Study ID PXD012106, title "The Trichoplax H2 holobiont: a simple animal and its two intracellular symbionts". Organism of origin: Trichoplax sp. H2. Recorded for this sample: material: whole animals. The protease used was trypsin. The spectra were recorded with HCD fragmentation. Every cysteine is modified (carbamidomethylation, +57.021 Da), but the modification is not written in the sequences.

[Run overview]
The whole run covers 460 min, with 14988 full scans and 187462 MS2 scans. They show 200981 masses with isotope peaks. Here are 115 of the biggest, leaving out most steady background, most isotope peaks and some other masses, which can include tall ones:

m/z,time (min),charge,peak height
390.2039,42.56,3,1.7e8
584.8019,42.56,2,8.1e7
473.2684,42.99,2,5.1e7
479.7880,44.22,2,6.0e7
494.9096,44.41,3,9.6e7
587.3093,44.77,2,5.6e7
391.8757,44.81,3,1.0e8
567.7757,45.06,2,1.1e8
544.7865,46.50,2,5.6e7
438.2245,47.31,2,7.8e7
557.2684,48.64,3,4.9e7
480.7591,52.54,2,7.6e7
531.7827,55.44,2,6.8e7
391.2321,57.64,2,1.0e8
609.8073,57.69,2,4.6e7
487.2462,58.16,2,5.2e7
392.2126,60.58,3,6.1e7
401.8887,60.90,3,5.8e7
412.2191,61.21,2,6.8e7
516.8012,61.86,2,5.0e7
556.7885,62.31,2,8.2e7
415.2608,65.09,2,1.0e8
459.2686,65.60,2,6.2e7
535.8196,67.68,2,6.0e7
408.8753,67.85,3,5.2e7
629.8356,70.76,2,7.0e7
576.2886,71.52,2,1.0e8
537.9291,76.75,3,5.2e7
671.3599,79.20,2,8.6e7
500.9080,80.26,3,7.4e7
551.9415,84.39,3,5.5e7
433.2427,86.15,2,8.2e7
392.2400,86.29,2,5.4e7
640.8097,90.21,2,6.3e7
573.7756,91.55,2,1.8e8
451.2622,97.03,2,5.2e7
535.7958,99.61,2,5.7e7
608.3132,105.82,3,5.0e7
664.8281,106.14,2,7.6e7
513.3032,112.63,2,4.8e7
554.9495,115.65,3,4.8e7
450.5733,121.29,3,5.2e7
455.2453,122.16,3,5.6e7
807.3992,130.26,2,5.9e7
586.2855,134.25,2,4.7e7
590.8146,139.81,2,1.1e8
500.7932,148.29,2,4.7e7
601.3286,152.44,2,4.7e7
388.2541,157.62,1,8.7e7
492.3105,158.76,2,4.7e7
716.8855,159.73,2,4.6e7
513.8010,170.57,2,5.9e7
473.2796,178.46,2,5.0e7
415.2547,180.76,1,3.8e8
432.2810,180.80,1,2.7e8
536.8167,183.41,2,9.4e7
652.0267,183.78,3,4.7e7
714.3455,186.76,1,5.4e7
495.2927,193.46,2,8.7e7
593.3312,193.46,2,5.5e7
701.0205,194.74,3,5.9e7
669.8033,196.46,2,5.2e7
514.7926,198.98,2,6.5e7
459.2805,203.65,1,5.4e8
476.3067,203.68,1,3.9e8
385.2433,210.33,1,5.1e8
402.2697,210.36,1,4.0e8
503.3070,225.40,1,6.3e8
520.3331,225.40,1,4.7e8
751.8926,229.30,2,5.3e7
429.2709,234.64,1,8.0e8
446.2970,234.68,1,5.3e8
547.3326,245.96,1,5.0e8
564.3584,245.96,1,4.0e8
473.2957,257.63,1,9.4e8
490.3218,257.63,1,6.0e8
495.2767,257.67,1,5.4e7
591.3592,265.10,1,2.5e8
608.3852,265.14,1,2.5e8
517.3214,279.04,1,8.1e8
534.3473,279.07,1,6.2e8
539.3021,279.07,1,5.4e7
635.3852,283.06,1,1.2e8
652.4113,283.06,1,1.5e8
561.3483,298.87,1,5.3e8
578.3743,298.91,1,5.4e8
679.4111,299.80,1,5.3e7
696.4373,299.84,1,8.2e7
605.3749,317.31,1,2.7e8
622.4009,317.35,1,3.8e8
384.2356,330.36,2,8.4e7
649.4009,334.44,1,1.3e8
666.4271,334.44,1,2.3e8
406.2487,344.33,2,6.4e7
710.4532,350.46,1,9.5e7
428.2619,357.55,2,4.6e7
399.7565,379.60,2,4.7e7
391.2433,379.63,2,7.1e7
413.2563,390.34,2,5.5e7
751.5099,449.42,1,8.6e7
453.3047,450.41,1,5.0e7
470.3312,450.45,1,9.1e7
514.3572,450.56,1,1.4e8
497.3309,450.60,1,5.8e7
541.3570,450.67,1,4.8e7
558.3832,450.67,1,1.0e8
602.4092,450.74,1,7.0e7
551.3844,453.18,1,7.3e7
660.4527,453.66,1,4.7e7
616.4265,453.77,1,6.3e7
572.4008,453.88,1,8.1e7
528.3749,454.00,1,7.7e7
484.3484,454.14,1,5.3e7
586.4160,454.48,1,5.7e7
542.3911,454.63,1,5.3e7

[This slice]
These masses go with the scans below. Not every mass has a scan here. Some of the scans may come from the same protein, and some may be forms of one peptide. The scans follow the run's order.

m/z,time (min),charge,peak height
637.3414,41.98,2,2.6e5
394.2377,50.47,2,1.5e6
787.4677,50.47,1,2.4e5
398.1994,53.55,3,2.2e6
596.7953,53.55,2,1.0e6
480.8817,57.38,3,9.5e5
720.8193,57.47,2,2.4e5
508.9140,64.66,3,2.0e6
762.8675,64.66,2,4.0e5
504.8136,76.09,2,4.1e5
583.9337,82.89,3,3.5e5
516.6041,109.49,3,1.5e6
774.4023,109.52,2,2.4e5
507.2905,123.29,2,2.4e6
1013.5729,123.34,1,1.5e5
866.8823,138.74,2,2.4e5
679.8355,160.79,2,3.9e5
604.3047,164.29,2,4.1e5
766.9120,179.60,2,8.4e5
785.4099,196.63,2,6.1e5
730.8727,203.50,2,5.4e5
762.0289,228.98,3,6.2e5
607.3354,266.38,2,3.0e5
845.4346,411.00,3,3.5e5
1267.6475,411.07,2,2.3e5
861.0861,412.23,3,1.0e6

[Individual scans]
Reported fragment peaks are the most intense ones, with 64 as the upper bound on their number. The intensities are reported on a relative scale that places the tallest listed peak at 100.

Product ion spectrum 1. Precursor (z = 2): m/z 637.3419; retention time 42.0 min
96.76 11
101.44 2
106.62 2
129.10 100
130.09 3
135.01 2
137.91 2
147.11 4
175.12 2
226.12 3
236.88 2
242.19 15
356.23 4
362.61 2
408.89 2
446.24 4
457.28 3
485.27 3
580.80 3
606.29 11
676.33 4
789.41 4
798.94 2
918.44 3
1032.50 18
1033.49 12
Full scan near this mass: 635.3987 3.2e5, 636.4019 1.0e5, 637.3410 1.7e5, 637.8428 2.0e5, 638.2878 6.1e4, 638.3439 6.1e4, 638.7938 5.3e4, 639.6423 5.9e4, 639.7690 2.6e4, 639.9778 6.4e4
Explained peaks:
m/z 147.11: y1+ +K
m/z 446.24: y4+ +QGN
m/z 676.33: y6+ +TE
m/z 789.41: y7+ +I
m/z 1032.50: y9+ +NE
m/z 580.80: y10++ +K
m/z 242.19: b2+ +LK
m/z 356.23: b3+ +N
m/z 485.27: b4+ +E
m/z 129.10: y1-H2O+
m/z 130.09: y1-NH3+
m/z 457.28: a4+
Match: LKNEITEQGNK, 99%

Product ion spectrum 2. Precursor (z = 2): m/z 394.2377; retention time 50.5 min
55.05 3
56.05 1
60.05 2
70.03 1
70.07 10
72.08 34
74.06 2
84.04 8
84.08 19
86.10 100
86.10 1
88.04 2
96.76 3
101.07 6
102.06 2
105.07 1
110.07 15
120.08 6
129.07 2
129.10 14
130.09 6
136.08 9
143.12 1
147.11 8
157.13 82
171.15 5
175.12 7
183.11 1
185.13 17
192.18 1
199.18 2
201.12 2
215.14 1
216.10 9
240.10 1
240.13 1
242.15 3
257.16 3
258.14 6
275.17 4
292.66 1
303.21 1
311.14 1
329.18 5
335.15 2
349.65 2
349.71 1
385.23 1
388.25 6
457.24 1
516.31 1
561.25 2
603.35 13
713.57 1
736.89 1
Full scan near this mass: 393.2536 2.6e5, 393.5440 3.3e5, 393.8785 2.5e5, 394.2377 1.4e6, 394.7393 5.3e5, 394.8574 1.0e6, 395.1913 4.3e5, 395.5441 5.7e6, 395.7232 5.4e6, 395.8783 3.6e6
Explained peaks:
m/z 147.11: y1+ +K
m/z 275.17: y2+ +Q
m/z 388.25: y3+ +L
m/z 516.31: y4+ +Q
m/z 603.35: y5+ +S
m/z 185.13: b2+ +AL
m/z 129.10: y1-H2O+
m/z 130.09: y1-NH3+
m/z 257.16: y2-H2O+
m/z 258.14: y2-NH3+
m/z 349.71: y6-H2O++
m/z 157.13: a2+
m/z 385.23: prec-H2O++
m/z 183.11: LS-H2O internal
m/z 201.12: LS internal
m/z 216.10: SQ internal
m/z 242.15: QL internal
m/z 329.18: LSQ internal
m/z 457.24: SQLQ internal
m/z 60.05: imm(S)
m/z 84.04: imm(Q-NH3)
m/z 84.08: imm(K-NH3)
m/z 86.10: imm(L/I)
m/z 101.07: imm(Q)
Match: ALSQLQK, 85%

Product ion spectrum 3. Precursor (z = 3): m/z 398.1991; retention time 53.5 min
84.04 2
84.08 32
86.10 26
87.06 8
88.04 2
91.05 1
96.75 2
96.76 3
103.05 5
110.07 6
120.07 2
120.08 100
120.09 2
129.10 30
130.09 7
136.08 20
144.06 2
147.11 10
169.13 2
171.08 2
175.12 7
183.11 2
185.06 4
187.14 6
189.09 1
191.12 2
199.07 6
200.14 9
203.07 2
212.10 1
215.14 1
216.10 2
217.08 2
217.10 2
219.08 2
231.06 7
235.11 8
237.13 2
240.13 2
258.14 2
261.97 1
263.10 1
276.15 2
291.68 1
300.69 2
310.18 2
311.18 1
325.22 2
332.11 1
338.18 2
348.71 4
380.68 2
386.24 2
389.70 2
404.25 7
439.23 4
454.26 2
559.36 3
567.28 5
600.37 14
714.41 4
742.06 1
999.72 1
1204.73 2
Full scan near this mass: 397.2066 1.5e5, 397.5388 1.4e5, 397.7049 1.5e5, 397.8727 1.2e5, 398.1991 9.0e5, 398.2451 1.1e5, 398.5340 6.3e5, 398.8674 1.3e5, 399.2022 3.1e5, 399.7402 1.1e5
Explained peaks:
m/z 147.11: y1+ +K
m/z 276.15: y2+ +E
m/z 404.25: y3+ +K
m/z 600.37: y5+ +PV
m/z 300.69: y5++
m/z 714.41: y6+ +N
m/z 263.10: b2+ +FD
m/z 129.10: y1-H2O+
m/z 130.09: y1-NH3+
m/z 258.14: y2-H2O+
m/z 386.24: y3-H2O+
m/z 291.68: y5-H2O++
m/z 235.11: a2+
m/z 189.09: DT-CO internal
m/z 199.07: DT-H2O internal
m/z 203.07: DD-CO internal
m/z 212.10: NP internal
m/z 216.10: TN internal
m/z 217.08: DT internal
m/z 231.06: DD internal
m/z 325.22: PVK internal
m/z 332.11: DDT internal
m/z 454.26: PVKE internal
m/z 84.04: imm(E-H2O)
m/z 84.08: imm(K-NH3)
m/z 87.06: imm(N)
m/z 88.04: imm(D)
m/z 120.08: imm(F)
Match: FDDTNPVKEK, 99%

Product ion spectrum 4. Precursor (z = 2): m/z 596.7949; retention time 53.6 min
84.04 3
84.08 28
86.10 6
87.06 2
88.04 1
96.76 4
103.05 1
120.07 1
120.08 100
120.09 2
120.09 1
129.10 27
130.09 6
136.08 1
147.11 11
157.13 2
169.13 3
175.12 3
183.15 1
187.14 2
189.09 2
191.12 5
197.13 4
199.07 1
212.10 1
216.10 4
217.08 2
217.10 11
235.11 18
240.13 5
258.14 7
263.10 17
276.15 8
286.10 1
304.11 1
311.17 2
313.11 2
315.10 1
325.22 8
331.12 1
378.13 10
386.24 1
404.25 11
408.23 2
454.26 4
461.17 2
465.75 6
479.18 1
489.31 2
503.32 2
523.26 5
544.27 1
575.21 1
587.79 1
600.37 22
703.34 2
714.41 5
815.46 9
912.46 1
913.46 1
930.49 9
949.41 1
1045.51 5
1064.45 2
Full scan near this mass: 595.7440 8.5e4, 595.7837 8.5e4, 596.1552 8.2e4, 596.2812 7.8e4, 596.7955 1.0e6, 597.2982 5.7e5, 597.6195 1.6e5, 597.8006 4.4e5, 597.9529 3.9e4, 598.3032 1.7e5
The same neutral mass as scan 3, in a different charge state and at about the same time. Recurring here: scan 3's b2+, y1+, y2+, y3+, y5+ and y6+.
Explained peaks:
m/z 147.11: y1+ +K
m/z 276.15: y2+ +E
m/z 404.25: y3+ +K
m/z 503.32: y4+ +V
m/z 600.37: y5+ +P
m/z 714.41: y6+ +N
m/z 815.46: y7+ +T
m/z 408.23: y7++
m/z 930.49: y8+ +D
m/z 465.75: y8++
m/z 1045.51: y9+ +D
m/z 523.26: y9++
m/z 263.10: b2+ +FD
m/z 378.13: b3+ +D
m/z 479.18: b4+ +T
m/z 129.10: y1-H2O+
m/z 130.09: y1-NH3+
m/z 258.14: y2-H2O+
m/z 386.24: y3-H2O+
m/z 913.46: y8-NH3+
m/z 461.17: b4-H2O+
m/z 575.21: b5-H2O+
m/z 235.11: a2+
m/z 587.79: prec-H2O++
m/z 169.13: PV-CO internal
m/z 197.13: PV internal
m/z 212.10: NP internal
m/z 216.10: TN internal
m/z 311.17: NPV internal
m/z 325.22: PVK internal
m/z 454.26: PVKE internal
m/z 84.04: imm(E-H2O)
m/z 84.08: imm(K-NH3)
m/z 87.06: imm(N)
m/z 88.04: imm(D)
m/z 120.08: imm(F)
Match: FDDTNPVKEK, 99%

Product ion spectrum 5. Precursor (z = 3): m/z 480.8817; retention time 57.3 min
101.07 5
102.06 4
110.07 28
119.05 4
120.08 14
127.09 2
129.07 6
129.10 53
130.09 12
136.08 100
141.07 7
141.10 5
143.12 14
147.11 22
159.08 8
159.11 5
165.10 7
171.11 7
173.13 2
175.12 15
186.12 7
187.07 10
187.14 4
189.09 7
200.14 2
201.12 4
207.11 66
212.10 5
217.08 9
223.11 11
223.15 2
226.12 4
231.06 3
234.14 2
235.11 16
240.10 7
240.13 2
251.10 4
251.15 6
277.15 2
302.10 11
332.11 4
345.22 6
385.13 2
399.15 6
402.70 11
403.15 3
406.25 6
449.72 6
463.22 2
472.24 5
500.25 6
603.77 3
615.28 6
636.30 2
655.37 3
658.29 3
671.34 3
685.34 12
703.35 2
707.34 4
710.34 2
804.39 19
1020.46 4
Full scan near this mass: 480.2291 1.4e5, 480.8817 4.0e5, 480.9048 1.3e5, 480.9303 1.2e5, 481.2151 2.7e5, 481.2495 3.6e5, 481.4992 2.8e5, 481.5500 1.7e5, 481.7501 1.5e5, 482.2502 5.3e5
Explained peaks:
m/z 147.11: y1+ +K
m/z 406.25: y3+ +MK
m/z 636.30: y5+ +DD
m/z 707.34: y6+ +A
m/z 804.39: y7+ +P
m/z 402.70: y7++
m/z 1020.46: y9+ +DT
m/z 603.77: y11++ +AD
m/z 235.11: b2+ +AY
m/z 129.10: y1-H2O+
m/z 130.09: y1-NH3+
m/z 207.11: a2+
m/z 159.08: AD-CO internal
m/z 187.07: AD internal
m/z 189.09: DT-CO internal
m/z 217.08: DT internal
m/z 231.06: DD internal
m/z 302.10: ADD internal
m/z 332.11: DDT internal
m/z 399.15: PADD internal
m/z 403.15: ADDT internal
m/z 136.08: imm(Y)
Match: AYADDTPADDMKK, 99%

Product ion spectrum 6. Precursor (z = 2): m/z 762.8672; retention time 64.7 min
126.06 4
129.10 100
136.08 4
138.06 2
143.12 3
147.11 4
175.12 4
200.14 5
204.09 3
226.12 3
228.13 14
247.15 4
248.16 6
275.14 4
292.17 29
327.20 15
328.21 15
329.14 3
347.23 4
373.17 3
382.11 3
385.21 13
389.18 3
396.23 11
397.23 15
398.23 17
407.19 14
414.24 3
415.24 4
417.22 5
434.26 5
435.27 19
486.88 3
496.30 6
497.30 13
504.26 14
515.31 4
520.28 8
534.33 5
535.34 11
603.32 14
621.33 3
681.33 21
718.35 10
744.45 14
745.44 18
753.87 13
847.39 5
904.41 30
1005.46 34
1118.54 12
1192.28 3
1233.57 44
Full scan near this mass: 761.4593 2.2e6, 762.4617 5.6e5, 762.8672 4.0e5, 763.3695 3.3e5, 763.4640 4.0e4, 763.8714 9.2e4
Explained peaks:
m/z 175.12: y1+ +R
m/z 417.22: y4+ +GAN
m/z 504.26: y5+ +S
m/z 603.32: y6+ +V
m/z 718.35: y7+ +D
m/z 847.39: y8+ +E
m/z 904.41: y9+ +G
m/z 1005.46: y10+ +T
m/z 1118.54: y11+ +L
m/z 1233.57: y12+ +D
m/z 681.33: y13++ +K
m/z 292.17: b2+ +YK
m/z 407.19: b3+ +D
m/z 520.28: b4+ +L
m/z 621.33: b5+ +T
m/z 275.14: b2-NH3+
m/z 389.18: b3-H2O+
m/z 753.87: prec-H2O++
m/z 136.08: imm(Y)
Match: YKDLTGEDVSGANR, 99%

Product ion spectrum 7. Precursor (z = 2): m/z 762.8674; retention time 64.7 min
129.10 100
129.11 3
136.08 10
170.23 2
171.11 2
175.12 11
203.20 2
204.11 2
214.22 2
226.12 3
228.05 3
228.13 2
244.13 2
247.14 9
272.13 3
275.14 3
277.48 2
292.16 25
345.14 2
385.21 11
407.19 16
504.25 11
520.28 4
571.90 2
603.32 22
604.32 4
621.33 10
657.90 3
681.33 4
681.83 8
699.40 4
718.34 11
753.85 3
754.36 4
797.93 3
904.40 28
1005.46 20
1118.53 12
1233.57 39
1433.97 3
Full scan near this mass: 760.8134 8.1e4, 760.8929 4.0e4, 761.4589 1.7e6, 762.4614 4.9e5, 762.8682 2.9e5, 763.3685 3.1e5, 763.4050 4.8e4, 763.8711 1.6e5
The same precursor as scan 6 and at about the same time. Recurring here: scan 6's y5+, y6+, y7+, y9+, y10+, y11+, y12+ and y13++.
Explained peaks:
m/z 175.12: y1+ +R
m/z 504.25: y5+
m/z 603.32: y6+ +V
m/z 718.34: y7+ +D
m/z 904.40: y9+ +GE
m/z 1005.46: y10+ +T
m/z 1118.53: y11+ +L
m/z 1233.57: y12+ +D
m/z 681.33: y13++ +K
m/z 292.16: b2+ +YK
m/z 407.19: b3+ +D
m/z 520.28: b4+ +L
m/z 621.33: b5+ +T
m/z 275.14: b2-NH3+
m/z 754.36: prec-NH3++
m/z 129.11: imm(R)
m/z 136.08: imm(Y)
Match: YKDLTGEDVSGANR, 99%

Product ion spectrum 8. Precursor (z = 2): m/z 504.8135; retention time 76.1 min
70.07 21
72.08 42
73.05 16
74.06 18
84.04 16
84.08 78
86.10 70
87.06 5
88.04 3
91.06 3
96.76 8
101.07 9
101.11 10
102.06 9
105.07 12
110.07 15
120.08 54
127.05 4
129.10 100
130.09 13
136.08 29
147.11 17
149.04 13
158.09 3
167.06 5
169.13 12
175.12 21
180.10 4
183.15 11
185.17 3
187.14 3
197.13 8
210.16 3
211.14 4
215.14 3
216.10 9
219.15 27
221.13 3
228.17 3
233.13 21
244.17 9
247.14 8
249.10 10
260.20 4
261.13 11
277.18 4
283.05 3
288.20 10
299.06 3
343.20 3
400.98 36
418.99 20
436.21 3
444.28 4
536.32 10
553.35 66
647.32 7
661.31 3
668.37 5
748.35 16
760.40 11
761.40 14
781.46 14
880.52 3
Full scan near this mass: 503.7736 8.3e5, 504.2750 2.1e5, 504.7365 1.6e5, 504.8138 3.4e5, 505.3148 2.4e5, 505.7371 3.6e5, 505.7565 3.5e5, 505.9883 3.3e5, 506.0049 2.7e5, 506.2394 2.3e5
Explained peaks:
m/z 175.12: y1+ +R
m/z 343.20: y3+ +AP
m/z 668.37: y6+ +DPI
m/z 781.46: y7+ +I
m/z 880.52: y8+ +V
m/z 228.17: b2+ +KV
m/z 553.35: b5+ +IDP
m/z 277.18: b5++
m/z 158.09: y1-NH3+
m/z 210.16: b2-H2O+
m/z 211.14: b2-NH3+
m/z 536.32: b5-NH3+
m/z 101.11: a1+
m/z 70.07: imm(P)
m/z 72.08: imm(V)
m/z 84.08: imm(K-NH3)
m/z 86.10: imm(L/I)
m/z 88.04: imm(D)
Match: KVIDPIAPR, 99%

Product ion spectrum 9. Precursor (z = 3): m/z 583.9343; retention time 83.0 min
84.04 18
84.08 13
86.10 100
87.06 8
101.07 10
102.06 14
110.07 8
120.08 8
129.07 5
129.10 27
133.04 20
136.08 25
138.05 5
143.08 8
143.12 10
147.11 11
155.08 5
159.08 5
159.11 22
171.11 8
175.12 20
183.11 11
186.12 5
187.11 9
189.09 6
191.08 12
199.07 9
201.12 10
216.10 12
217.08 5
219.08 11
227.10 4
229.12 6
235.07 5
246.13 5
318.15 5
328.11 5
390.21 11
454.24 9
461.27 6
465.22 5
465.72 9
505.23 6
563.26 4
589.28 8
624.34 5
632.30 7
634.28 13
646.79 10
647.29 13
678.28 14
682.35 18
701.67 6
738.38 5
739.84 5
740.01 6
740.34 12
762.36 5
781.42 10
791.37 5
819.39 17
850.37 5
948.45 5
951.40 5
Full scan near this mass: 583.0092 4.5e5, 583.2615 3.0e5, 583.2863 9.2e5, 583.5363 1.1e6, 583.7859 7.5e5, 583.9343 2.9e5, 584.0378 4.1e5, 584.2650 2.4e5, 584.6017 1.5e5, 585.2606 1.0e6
Explained peaks:
m/z 147.11: y1+ +K
m/z 461.27: y4+ +TNV
m/z 624.34: y5+ +Y
m/z 738.38: y6+ +N
m/z 740.34: y12++
m/z 129.10: y1-H2O+
m/z 186.12: a2+
m/z 84.04: imm(E-H2O)
m/z 84.08: imm(K-NH3)
m/z 86.10: imm(L/I)
m/z 87.06: imm(N)
m/z 102.06: imm(E)
m/z 110.07: imm(H)
m/z 133.04: imm(C(cam))
m/z 136.08: imm(Y)
Match: VNGHEDSLCNYTNVK, 90%
Apparently also in the isolation window: TNCIDCLDR [z=2] - y1+ 175.12, b2+ 216.10, y4+ 563.26, y5+ 678.28, y6+ 791.37, y7+ 951.40

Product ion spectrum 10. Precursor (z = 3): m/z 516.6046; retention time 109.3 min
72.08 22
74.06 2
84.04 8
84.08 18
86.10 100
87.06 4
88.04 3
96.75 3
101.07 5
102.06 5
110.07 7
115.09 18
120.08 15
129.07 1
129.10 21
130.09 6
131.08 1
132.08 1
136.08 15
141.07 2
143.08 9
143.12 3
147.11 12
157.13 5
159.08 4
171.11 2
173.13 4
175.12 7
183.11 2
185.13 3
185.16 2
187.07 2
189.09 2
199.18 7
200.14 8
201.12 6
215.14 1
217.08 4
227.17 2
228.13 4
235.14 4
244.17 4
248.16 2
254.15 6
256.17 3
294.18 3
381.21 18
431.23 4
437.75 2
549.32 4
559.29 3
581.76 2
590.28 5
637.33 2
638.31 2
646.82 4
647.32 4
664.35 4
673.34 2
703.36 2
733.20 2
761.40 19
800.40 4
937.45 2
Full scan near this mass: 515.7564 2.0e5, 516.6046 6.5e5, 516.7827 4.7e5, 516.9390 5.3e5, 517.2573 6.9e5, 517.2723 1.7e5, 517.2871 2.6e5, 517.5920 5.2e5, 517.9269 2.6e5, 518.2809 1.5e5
Explained peaks:
m/z 147.11: y1+ +K
m/z 74.06: y1++
m/z 294.18: y2+ +F
m/z 637.33: y5+ +QTN
m/z 800.40: y6+ +Y
m/z 937.45: y7+ +H
m/z 590.28: y9++ +NQ
m/z 646.82: y10++ +L
m/z 703.36: y11++ +L
m/z 143.08: b2+ +AA
m/z 256.17: b3+ +L
m/z 129.10: y1-H2O+
m/z 130.09: y1-NH3+
m/z 581.76: y9-NH3++
m/z 638.31: y10-NH3++
m/z 115.09: a2+
m/z 157.13: AL-CO internal
m/z 185.13: AL internal
m/z 199.18: LL-CO internal
m/z 200.14: LN-CO internal
m/z 227.17: LL internal
m/z 228.13: LN internal
m/z 84.04: imm(Q-NH3)
m/z 84.08: imm(K-NH3)
m/z 86.10: imm(L/I)
m/z 87.06: imm(N)
m/z 101.07: imm(Q)
m/z 110.07: imm(H)
m/z 120.08: imm(F)
m/z 136.08: imm(Y)
m/z 647.32: y10++ M+1
Match: AALLNQHYQTNFK, 99%

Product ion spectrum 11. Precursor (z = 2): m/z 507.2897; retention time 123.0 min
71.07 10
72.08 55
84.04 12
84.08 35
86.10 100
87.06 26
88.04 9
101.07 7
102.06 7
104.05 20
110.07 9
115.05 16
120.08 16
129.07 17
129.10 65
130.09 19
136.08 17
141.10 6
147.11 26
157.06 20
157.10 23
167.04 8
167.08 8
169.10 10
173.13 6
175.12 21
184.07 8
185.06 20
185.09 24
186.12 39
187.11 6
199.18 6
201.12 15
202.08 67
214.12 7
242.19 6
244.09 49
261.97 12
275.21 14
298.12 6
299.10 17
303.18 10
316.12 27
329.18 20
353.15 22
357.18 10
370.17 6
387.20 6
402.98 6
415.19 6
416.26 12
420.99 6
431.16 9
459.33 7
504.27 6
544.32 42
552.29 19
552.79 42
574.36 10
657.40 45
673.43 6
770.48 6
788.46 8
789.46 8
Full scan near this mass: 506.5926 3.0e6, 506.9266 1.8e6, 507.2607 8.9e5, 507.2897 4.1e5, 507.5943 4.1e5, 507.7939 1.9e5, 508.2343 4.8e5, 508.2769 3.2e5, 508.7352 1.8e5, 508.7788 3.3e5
Explained peaks:
m/z 175.12: y1+ +R
m/z 303.18: y2+ +Q
m/z 416.26: y3+ +L
m/z 544.32: y4+ +Q
m/z 657.40: y5+ +I
m/z 770.48: y6+ +I
m/z 129.07: b2+ +AG
m/z 244.09: b3+ +D
m/z 357.18: b4+ +I
m/z 101.07: a2+
m/z 329.18: a4+
m/z 84.04: imm(Q-NH3)
m/z 86.10: imm(L/I)
m/z 88.04: imm(D)
Match: AGDIIQLQR, 99%
Apparently also in the isolation window: SNNVPSMDVDALKK [z=3] - y1+ 147.11, b2+ 202.08, y2+ 275.21, b3+ 316.12, b4+ 415.19, y4+ 459.33, y5+ 574.36, y6+ 673.43, y7+ 788.46

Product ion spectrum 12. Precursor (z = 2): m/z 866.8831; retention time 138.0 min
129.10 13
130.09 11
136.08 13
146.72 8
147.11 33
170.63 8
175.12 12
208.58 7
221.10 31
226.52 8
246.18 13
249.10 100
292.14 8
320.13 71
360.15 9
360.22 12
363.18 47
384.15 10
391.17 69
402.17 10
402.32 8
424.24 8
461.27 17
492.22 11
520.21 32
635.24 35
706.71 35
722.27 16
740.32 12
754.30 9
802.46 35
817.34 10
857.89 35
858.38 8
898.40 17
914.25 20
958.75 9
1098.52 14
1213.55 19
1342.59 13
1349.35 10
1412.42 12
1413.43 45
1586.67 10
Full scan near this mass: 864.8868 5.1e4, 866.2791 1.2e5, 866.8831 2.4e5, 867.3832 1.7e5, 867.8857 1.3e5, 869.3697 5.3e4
Explained peaks:
m/z 147.11: y1+ +K
m/z 246.18: y2+ +V
m/z 360.22: y3+ +N
m/z 461.27: y4+ +T
m/z 898.40: y7+ +CNY
m/z 1098.52: y9+ +SL
m/z 1213.55: y10+ +D
m/z 1342.59: y11+ +E
m/z 740.32: y12++ +H
m/z 817.34: y14++ +N[Ammonia-loss]G
m/z 391.17: b4+
m/z 520.21: b5+ +E
m/z 635.24: b6+ +D
m/z 722.27: b7+ +S
m/z 129.10: y1-H2O+
m/z 130.09: y1-NH3+
m/z 363.18: a4+
m/z 492.22: a5+
m/z 858.38: prec-NH3++
m/z 136.08: imm(Y)
Match: VN[Ammonia-loss]GHEDSLCNYTNVK, 70%

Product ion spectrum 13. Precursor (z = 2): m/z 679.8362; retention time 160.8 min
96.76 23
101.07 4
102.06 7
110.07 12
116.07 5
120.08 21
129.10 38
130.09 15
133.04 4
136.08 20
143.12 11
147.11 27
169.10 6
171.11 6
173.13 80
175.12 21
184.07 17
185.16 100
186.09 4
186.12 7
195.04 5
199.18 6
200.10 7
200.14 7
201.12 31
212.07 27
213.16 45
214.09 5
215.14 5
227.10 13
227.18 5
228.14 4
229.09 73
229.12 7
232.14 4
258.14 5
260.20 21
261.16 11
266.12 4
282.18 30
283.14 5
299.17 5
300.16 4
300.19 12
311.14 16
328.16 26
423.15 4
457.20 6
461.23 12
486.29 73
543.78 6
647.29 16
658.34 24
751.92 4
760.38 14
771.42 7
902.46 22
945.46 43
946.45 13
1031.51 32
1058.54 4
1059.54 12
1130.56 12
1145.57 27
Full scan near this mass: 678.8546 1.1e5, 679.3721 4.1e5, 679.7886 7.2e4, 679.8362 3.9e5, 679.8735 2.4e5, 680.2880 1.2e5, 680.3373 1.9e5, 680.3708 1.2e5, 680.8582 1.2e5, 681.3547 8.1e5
Explained peaks:
m/z 147.11: y1+ +K
m/z 260.20: y2+ +L
m/z 486.29: y4+ +PE
m/z 658.34: y6+ +GD
m/z 771.42: y7+ +L
m/z 902.46: y8+ +M
m/z 1031.51: y9+ +E
m/z 1130.56: y10+ +V
m/z 229.09: b2+ +NN
m/z 328.16: b3+ +V
m/z 457.20: b4+ +E
m/z 129.10: y1-H2O+
m/z 130.09: y1-NH3+
m/z 212.07: b2-NH3+
m/z 311.14: b3-NH3+
m/z 300.16: a3+
m/z 102.06: imm(E)
Match: NNVEMLGDPELK, 99%

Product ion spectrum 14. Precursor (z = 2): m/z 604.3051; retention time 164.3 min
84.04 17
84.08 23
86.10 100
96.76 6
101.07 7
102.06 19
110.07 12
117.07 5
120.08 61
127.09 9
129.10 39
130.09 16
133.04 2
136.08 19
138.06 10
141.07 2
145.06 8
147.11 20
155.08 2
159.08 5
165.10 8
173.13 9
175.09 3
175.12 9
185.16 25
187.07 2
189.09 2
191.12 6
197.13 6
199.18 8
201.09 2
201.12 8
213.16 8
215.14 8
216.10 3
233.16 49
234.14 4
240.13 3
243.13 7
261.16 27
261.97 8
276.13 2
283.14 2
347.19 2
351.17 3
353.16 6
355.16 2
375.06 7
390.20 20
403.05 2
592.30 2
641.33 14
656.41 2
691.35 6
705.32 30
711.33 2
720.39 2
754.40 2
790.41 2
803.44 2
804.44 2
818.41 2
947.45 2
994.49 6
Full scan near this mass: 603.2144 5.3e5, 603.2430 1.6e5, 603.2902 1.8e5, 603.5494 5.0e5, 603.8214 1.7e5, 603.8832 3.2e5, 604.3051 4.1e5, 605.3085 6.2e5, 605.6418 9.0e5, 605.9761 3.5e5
Explained peaks:
m/z 147.11: y1+ +K
m/z 351.17: y3+ +M[Oxidation]G
m/z 276.13: y5++ +AE
m/z 705.32: y7+ +PG
m/z 353.16: y7++
m/z 818.41: y8+ +L
m/z 947.45: y9+ +E
m/z 261.16: b2+ +FI
m/z 390.20: b3+ +E
m/z 129.10: y1-H2O+
m/z 130.09: y1-NH3+
m/z 641.33: y7-CH4SO+
m/z 233.16: a2+
m/z 127.09: PG-CO internal
m/z 155.08: PG internal
m/z 201.09: AE internal
m/z 215.14: IE-CO internal
m/z 243.13: IE internal
m/z 355.16: PGAE internal
m/z 84.04: imm(E-H2O)
m/z 84.08: imm(K-NH3)
m/z 86.10: imm(L/I)
m/z 102.06: imm(E)
m/z 120.08: imm(F)
Match: FIELPGAEM[Oxidation]GK, 99%

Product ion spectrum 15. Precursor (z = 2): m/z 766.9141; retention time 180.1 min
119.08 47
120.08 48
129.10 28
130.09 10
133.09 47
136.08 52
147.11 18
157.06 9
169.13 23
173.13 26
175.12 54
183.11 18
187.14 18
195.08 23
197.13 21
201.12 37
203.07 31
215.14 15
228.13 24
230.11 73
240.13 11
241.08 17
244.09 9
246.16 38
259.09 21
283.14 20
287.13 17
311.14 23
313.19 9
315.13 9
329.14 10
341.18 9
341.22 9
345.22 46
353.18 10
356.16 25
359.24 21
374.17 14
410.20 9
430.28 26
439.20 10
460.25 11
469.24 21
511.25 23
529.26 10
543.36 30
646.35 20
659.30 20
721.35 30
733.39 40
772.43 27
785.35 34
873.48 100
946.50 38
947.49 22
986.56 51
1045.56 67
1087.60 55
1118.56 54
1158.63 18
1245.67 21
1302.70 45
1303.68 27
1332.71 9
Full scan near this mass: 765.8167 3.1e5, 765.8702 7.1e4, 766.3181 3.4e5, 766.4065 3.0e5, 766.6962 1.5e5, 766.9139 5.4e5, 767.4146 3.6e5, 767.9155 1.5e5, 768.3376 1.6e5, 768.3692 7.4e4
Explained peaks:
m/z 175.12: y1+ +R
m/z 246.16: y2+ +A
m/z 359.24: y3+ +I
m/z 430.28: y4+ +A
m/z 543.36: y5+ +I
m/z 772.43: y7+ +ND
m/z 873.48: y8+ +T
m/z 986.56: y9+ +L
m/z 1087.60: y10+ +T
m/z 1245.67: y12+ +GT
m/z 1332.71: y13+ +S
m/z 201.12: b2+ +LS
m/z 183.11: b2-H2O+
m/z 529.26: b6-H2O+
m/z 173.13: a2+
Match: LSSGTTLTNDIAIAR, 99%

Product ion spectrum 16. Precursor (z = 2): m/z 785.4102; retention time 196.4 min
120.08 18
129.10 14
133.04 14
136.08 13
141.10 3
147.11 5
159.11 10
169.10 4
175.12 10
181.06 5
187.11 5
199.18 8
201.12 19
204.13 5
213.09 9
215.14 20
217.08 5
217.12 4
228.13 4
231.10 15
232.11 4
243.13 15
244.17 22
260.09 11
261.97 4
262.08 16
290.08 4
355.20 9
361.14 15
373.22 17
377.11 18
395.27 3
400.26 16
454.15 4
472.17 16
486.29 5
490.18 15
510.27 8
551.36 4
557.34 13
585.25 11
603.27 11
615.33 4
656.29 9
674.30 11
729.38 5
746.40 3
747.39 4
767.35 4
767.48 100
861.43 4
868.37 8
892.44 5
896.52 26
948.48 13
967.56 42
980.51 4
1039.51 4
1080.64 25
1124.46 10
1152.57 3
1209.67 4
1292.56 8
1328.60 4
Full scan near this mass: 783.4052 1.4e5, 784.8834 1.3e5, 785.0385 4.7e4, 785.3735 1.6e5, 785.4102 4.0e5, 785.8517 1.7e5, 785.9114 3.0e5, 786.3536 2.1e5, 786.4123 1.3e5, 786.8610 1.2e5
Explained peaks:
m/z 217.12: y2+ +PT
m/z 373.22: y3+ +R
m/z 486.29: y4+ +I
m/z 557.34: y5+ +A
m/z 767.48: y7+ +PI
m/z 896.52: y8+ +E
m/z 967.56: y9+ +A
m/z 1080.64: y10+ +L
m/z 1209.67: y11+ +E
m/z 260.09: b3+ +SGD
m/z 361.14: b4+ +T
m/z 490.18: b5+ +E
m/z 603.27: b6+ +L
m/z 674.30: b7+ +A
m/z 472.17: b5-H2O+
m/z 585.25: b6-H2O+
m/z 656.29: b7-H2O+
m/z 213.09: TE-H2O internal
m/z 215.14: EL-CO internal
m/z 217.08: DT internal
m/z 231.10: TE internal
m/z 243.13: EL internal
m/z 395.27: PIAI internal
Match: SGDTELAEPIAIRPT, 99%

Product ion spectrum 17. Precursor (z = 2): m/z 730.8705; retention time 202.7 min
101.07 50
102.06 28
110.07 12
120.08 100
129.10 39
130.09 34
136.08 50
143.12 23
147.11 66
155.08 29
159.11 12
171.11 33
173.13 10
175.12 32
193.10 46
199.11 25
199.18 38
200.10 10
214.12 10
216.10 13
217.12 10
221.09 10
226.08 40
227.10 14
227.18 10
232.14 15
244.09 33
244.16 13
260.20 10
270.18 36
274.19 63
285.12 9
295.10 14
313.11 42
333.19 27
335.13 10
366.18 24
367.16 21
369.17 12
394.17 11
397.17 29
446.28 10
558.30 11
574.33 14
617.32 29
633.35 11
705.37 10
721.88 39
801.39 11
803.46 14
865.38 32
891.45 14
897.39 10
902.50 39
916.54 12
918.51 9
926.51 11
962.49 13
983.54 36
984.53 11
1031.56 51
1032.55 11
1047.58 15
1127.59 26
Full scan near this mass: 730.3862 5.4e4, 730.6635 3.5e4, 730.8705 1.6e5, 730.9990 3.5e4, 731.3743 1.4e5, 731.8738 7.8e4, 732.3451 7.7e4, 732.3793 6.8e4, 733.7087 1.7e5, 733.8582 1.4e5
Explained peaks:
m/z 147.11: y1+ +K
m/z 333.19: y2+ +W
m/z 446.28: y3+ +L
m/z 574.33: y4+ +Q
m/z 902.50: y7+ +TNL
m/z 1031.56: y8+ +E
m/z 244.09: b2+ +EN
m/z 129.10: y1-H2O+
m/z 130.09: y1-NH3+
m/z 226.08: b2-H2O+
m/z 313.11: b3-H2O+
m/z 102.06: a1+
m/z 216.10: a2+
m/z 101.07: imm(Q)
Match: ENSVETNLQLWK, 99%
Apparently also in the isolation window: QADVMIVAGTLTNK [z=2] - b2+ 200.10, y6+ 633.35, y8+ 803.46, y9+ 916.54, y10+ 1047.58

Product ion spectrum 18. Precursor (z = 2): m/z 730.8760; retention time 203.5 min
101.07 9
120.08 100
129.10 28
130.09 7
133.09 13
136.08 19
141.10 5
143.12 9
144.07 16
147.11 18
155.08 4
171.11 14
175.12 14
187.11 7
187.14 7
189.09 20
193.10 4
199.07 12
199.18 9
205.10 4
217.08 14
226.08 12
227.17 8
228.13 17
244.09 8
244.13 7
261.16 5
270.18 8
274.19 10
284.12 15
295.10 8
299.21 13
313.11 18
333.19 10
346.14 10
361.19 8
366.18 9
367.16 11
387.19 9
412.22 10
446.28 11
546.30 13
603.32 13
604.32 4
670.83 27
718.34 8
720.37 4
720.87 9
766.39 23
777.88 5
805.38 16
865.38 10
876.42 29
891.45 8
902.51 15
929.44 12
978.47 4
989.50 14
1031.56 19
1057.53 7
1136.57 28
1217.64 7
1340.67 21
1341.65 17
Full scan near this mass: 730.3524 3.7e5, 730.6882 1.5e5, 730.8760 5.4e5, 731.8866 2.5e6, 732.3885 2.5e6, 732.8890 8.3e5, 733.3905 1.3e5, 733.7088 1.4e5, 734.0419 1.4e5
Same precursor as scan 17. The peaks in common include that scan's b2+, y1+, y2+, y3+, y7+ and y8+.
Explained peaks:
m/z 147.11: y1+ +K
m/z 333.19: y2+ +W
m/z 446.28: y3+ +L
m/z 902.51: y7+
m/z 1031.56: y8+ +E
m/z 1217.64: y10+ +SV
m/z 244.09: b2+ +EN
m/z 129.10: y1-H2O+
m/z 130.09: y1-NH3+
m/z 226.08: b2-H2O+
m/z 313.11: b3-H2O+
m/z 101.07: imm(Q)
Match: ENSVETNLQLWK, 90%

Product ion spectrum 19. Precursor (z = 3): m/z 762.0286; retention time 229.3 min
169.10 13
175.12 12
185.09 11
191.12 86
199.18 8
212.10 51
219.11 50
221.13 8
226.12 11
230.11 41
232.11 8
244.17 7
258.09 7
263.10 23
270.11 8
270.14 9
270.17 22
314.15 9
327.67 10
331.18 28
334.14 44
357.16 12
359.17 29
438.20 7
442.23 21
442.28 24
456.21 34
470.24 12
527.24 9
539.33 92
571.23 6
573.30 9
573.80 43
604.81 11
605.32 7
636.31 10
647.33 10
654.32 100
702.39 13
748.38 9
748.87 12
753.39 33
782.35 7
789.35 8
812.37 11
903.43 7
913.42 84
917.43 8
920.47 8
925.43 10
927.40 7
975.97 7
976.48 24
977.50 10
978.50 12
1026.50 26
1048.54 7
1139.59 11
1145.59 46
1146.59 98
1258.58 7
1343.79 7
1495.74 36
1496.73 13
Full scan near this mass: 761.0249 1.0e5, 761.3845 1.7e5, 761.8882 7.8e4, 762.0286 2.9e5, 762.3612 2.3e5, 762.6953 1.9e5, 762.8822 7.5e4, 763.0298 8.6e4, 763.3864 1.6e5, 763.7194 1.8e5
Explained peaks:
m/z 442.23: y4+
m/z 654.32: y6+ +PD
m/z 327.67: y6++
m/z 753.39: y7+ +V
m/z 913.42: y8+ +C
m/z 1026.50: y9+ +I
m/z 1139.59: y10+ +L
m/z 1495.74: y13+ +PCV
m/z 748.38: y13++
m/z 975.97: y18++
m/z 219.11: b2+ +AF
m/z 334.14: b3+ +D
m/z 789.35: b8+
m/z 1258.58: b12+
m/z 636.31: y6-H2O+
m/z 191.12: a2+
m/z 212.10: ATG-H2O internal
m/z 230.11: ATG internal
m/z 270.11: PDG internal
m/z 270.14: PAT internal
m/z 357.16: PCV internal
m/z 456.21: PATGE internal
m/z 470.24: PCVL internal
Match: AFDPATGEPCVLICVPDGHTK, 90%

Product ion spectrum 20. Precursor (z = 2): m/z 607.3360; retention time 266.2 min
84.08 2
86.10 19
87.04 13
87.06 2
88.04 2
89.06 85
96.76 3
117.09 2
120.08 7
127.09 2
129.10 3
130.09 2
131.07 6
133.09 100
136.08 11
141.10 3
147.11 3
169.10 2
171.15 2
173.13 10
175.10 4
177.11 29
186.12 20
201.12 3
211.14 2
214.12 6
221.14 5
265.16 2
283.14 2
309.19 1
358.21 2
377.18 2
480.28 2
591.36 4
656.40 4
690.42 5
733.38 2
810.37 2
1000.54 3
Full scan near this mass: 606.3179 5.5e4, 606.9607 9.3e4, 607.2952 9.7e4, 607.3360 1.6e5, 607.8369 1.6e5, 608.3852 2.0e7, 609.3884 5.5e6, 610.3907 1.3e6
Explained peaks:
m/z 147.11: y1+ +K
m/z 480.28: y4+ +FVS
m/z 690.42: y6+ +PI
m/z 1000.54: y8+ +YF
m/z 214.12: b2+ +NV
m/z 377.18: b3+ +Y
m/z 129.10: y1-H2O+
m/z 130.09: y1-NH3+
m/z 87.06: a1+
m/z 186.12: a2+
m/z 358.21: FPI internal
m/z 84.08: imm(K-NH3)
m/z 86.10: imm(L/I)
m/z 120.08: imm(F)
m/z 136.08: imm(Y)
Match: NVYFPIFVSK, 99%

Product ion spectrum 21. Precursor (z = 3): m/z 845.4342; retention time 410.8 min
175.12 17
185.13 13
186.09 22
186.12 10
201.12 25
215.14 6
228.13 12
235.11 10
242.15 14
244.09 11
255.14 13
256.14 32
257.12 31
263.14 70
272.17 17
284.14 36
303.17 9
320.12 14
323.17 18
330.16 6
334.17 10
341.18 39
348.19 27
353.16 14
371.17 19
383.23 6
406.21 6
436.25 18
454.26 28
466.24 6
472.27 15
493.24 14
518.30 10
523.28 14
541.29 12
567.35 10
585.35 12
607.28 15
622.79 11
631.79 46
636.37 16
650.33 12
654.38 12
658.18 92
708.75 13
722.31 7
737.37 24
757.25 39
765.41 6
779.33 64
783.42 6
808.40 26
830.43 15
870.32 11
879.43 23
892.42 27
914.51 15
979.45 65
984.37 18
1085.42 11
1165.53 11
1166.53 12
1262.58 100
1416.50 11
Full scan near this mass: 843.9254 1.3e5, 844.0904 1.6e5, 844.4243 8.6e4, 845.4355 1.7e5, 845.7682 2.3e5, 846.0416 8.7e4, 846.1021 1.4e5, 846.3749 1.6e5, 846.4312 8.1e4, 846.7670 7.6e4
Explained peaks:
m/z 406.21: y3+ +CVK
m/z 493.24: y4+ +S
m/z 607.28: y5+ +N
m/z 722.31: y6+ +D
m/z 779.33: y7+ +G
m/z 892.42: y8+ +L
m/z 979.45: y9+ +S
m/z 1165.53: y10+ +W
m/z 1262.58: y11+ +P
m/z 631.79: y11++
m/z 472.27: b5+
m/z 585.35: b6+ +L
m/z 914.51: b9+ +SLE
m/z 622.79: y11-H2O++
m/z 341.18: b4-H2O+
m/z 454.26: b5-H2O+
m/z 567.35: b6-H2O+
m/z 654.38: b7-H2O+
m/z 330.16: SLE internal
m/z 353.16: PWS-H2O internal
m/z 371.17: PWS internal
m/z 1166.53: y10+ M+1
Match: SAISLLSLESASIPWSLGDNSCVK, 98%

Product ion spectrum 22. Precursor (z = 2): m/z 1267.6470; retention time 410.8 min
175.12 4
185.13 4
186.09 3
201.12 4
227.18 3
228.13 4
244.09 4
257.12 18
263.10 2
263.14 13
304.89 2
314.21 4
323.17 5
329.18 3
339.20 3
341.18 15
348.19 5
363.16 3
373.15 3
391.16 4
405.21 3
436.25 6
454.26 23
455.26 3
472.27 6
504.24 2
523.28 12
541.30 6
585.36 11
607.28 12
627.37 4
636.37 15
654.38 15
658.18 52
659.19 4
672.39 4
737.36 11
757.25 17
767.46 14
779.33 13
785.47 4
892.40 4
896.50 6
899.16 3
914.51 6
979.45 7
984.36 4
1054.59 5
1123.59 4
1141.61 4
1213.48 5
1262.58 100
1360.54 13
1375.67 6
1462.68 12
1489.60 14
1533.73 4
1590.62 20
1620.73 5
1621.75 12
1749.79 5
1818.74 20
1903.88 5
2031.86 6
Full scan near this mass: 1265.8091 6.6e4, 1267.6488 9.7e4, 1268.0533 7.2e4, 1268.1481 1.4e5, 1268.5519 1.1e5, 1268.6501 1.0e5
The same neutral mass as scan 21, at another charge and at about the same time. The peaks in common include that scan's b5+, b6+, b9+, y5+, y7+, y8+, y9+ and y11+.
Explained peaks:
m/z 607.28: y5+
m/z 779.33: y7+ +GD
m/z 892.40: y8+ +L
m/z 979.45: y9+ +S
m/z 1262.58: y11+ +PW
m/z 1375.67: y12+ +I
m/z 1462.68: y13+ +S
m/z 1533.73: y14+ +A
m/z 1620.73: y15+ +S
m/z 1749.79: y16+ +E
m/z 472.27: b5+
m/z 585.36: b6+ +L
m/z 672.39: b7+ +S
m/z 785.47: b8+ +L
m/z 914.51: b9+ +E
m/z 341.18: b4-H2O+
m/z 454.26: b5-H2O+
m/z 654.38: b7-H2O+
m/z 767.46: b8-H2O+
m/z 896.50: b9-H2O+
m/z 1054.59: b11-H2O+
m/z 1141.61: b12-H2O+
m/z 185.13: AI internal
m/z 201.12: IS internal
m/z 227.18: LL internal
m/z 314.21: ISL internal
Match: SAISLLSLESASIPWSLGDNSCVK, 99%

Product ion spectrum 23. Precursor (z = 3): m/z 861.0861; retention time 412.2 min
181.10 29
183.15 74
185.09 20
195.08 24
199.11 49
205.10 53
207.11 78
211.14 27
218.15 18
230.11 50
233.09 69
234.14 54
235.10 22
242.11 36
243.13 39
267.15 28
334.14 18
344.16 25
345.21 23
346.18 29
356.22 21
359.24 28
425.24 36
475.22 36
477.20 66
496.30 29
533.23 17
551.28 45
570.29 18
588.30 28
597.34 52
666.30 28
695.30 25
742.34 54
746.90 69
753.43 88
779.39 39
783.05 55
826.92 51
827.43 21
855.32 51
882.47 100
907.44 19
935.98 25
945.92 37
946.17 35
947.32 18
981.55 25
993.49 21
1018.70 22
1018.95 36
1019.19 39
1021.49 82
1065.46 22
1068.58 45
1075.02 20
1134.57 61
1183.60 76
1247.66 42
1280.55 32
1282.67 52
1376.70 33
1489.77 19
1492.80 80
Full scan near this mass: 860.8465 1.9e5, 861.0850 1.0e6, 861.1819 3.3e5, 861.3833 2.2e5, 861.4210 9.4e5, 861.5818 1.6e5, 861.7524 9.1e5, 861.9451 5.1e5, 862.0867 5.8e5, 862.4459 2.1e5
Explained peaks:
m/z 359.24: y3+ +ALR
m/z 496.30: y4+ +H
m/z 597.34: y5+ +T
m/z 753.43: y7+ +GV
m/z 882.47: y8+ +E
m/z 981.55: y9+ +V
m/z 1068.58: y10+ +S
m/z 1183.60: y11+ +D
m/z 1282.67: y12+ +V
m/z 1492.80: y14+ +PI
m/z 746.90: y14++
m/z 826.92: y15++ +C
m/z 935.98: y17++ +FA
m/z 993.49: y18++ +D
m/z 1075.02: y19++ +Y
m/z 783.05: y21+++ +PT
m/z 235.10: b2+ +AY
m/z 207.11: a2+
m/z 334.14: DFA internal
m/z 425.24: PIVD internal
m/z 477.20: PTYD internal
m/z 695.30: PTYDFA internal
Match: AYPTYDFACPIVDSVEGVTHALR, 99%

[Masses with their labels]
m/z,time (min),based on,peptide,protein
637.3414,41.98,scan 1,LKNEITEQGNK,Glutamyl-tRNA synthetase (B3RQG2)
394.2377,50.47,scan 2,ALSQLQK,Glutamyl-tRNA synthetase (B3RQG2)
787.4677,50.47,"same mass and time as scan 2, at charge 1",ALSQLQK,Glutamyl-tRNA synthetase (B3RQG2)
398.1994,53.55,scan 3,FDDTNPVKEK,Glutamyl-tRNA synthetase (B3RQG2)
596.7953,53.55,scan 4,FDDTNPVKEK,Glutamyl-tRNA synthetase (B3RQG2)
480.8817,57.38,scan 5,AYADDTPADDMKK,Glutamyl-tRNA synthetase (B3RQG2)
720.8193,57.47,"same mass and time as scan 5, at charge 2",AYADDTPADDMKK,Glutamyl-tRNA synthetase (B3RQG2)
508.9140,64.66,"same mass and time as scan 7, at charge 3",YKDLTGEDVSGANR,Glutamyl-tRNA synthetase (B3RQG2)
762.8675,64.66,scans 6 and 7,YKDLTGEDVSGANR,Glutamyl-tRNA synthetase (B3RQG2)
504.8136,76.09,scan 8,KVIDPIAPR,Glutamyl-tRNA synthetase (B3RQG2)
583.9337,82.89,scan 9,VNGHEDSLCNYTNVK,Glutamyl-tRNA synthetase (B3RQG2)
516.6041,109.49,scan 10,AALLNQHYQTNFK,Glutamyl-tRNA synthetase (B3RQG2)
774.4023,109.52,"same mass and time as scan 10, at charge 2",AALLNQHYQTNFK,Glutamyl-tRNA synthetase (B3RQG2)
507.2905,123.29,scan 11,AGDIIQLQR,Glutamyl-tRNA synthetase (B3RQG2)
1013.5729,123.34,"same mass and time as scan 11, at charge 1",AGDIIQLQR,Glutamyl-tRNA synthetase (B3RQG2)
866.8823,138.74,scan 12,VN[Ammonia-loss]GHEDSLCNYTNVK (uncertain),"Glutamyl-tRNA synthetase (B3RQG2), if the peptide is right"
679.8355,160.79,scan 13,NNVEMLGDPELK,Glutamyl-tRNA synthetase (B3RQG2)
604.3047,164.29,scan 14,FIELPGAEM[Oxidation]GK,Glutamyl-tRNA synthetase (B3RQG2)
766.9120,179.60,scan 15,LSSGTTLTNDIAIAR,Glutamyl-tRNA synthetase (B3RQG2)
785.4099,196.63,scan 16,SGDTELAEPIAIRPT,Glutamyl-tRNA synthetase (B3RQG2)
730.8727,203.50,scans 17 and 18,ENSVETNLQLWK,Glutamyl-tRNA synthetase (B3RQG2)
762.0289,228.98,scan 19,AFDPATGEPCVLICVPDGHTK,Glutamyl-tRNA synthetase (B3RQG2)
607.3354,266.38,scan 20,NVYFPIFVSK,Glutamyl-tRNA synthetase (B3RQG2)
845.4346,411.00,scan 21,SAISLLSLESASIPWSLGDNSCVK,Glutamyl-tRNA synthetase (B3RQG2)
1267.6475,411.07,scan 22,SAISLLSLESASIPWSLGDNSCVK,Glutamyl-tRNA synthetase (B3RQG2)
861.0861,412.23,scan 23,AYPTYDFACPIVDSVEGVTHALR,Glutamyl-tRNA synthetase (B3RQG2)

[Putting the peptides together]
- Scans 1, 2, 3, 4, 5, 6, 7, 8, 9, 10, 11, 13, 14, 15, 16, 17, 18, 19, 20, 21, 22 and 23: 18 peptides of Glutamyl-tRNA synthetase (TRIADDRAFT_54976, B3RQG2, Trichoplax adhaerens). These scans cover residues 18-56, 127-141, 156-162, 177-187, 207-219, 226-235, 279-291, 303-314, 363-385, 488-496, 641-652, 656-664, 673-693, 737-747, 775-788, 902-911 and 934-948 of its 1241 residues. Scan 12 may belong here too.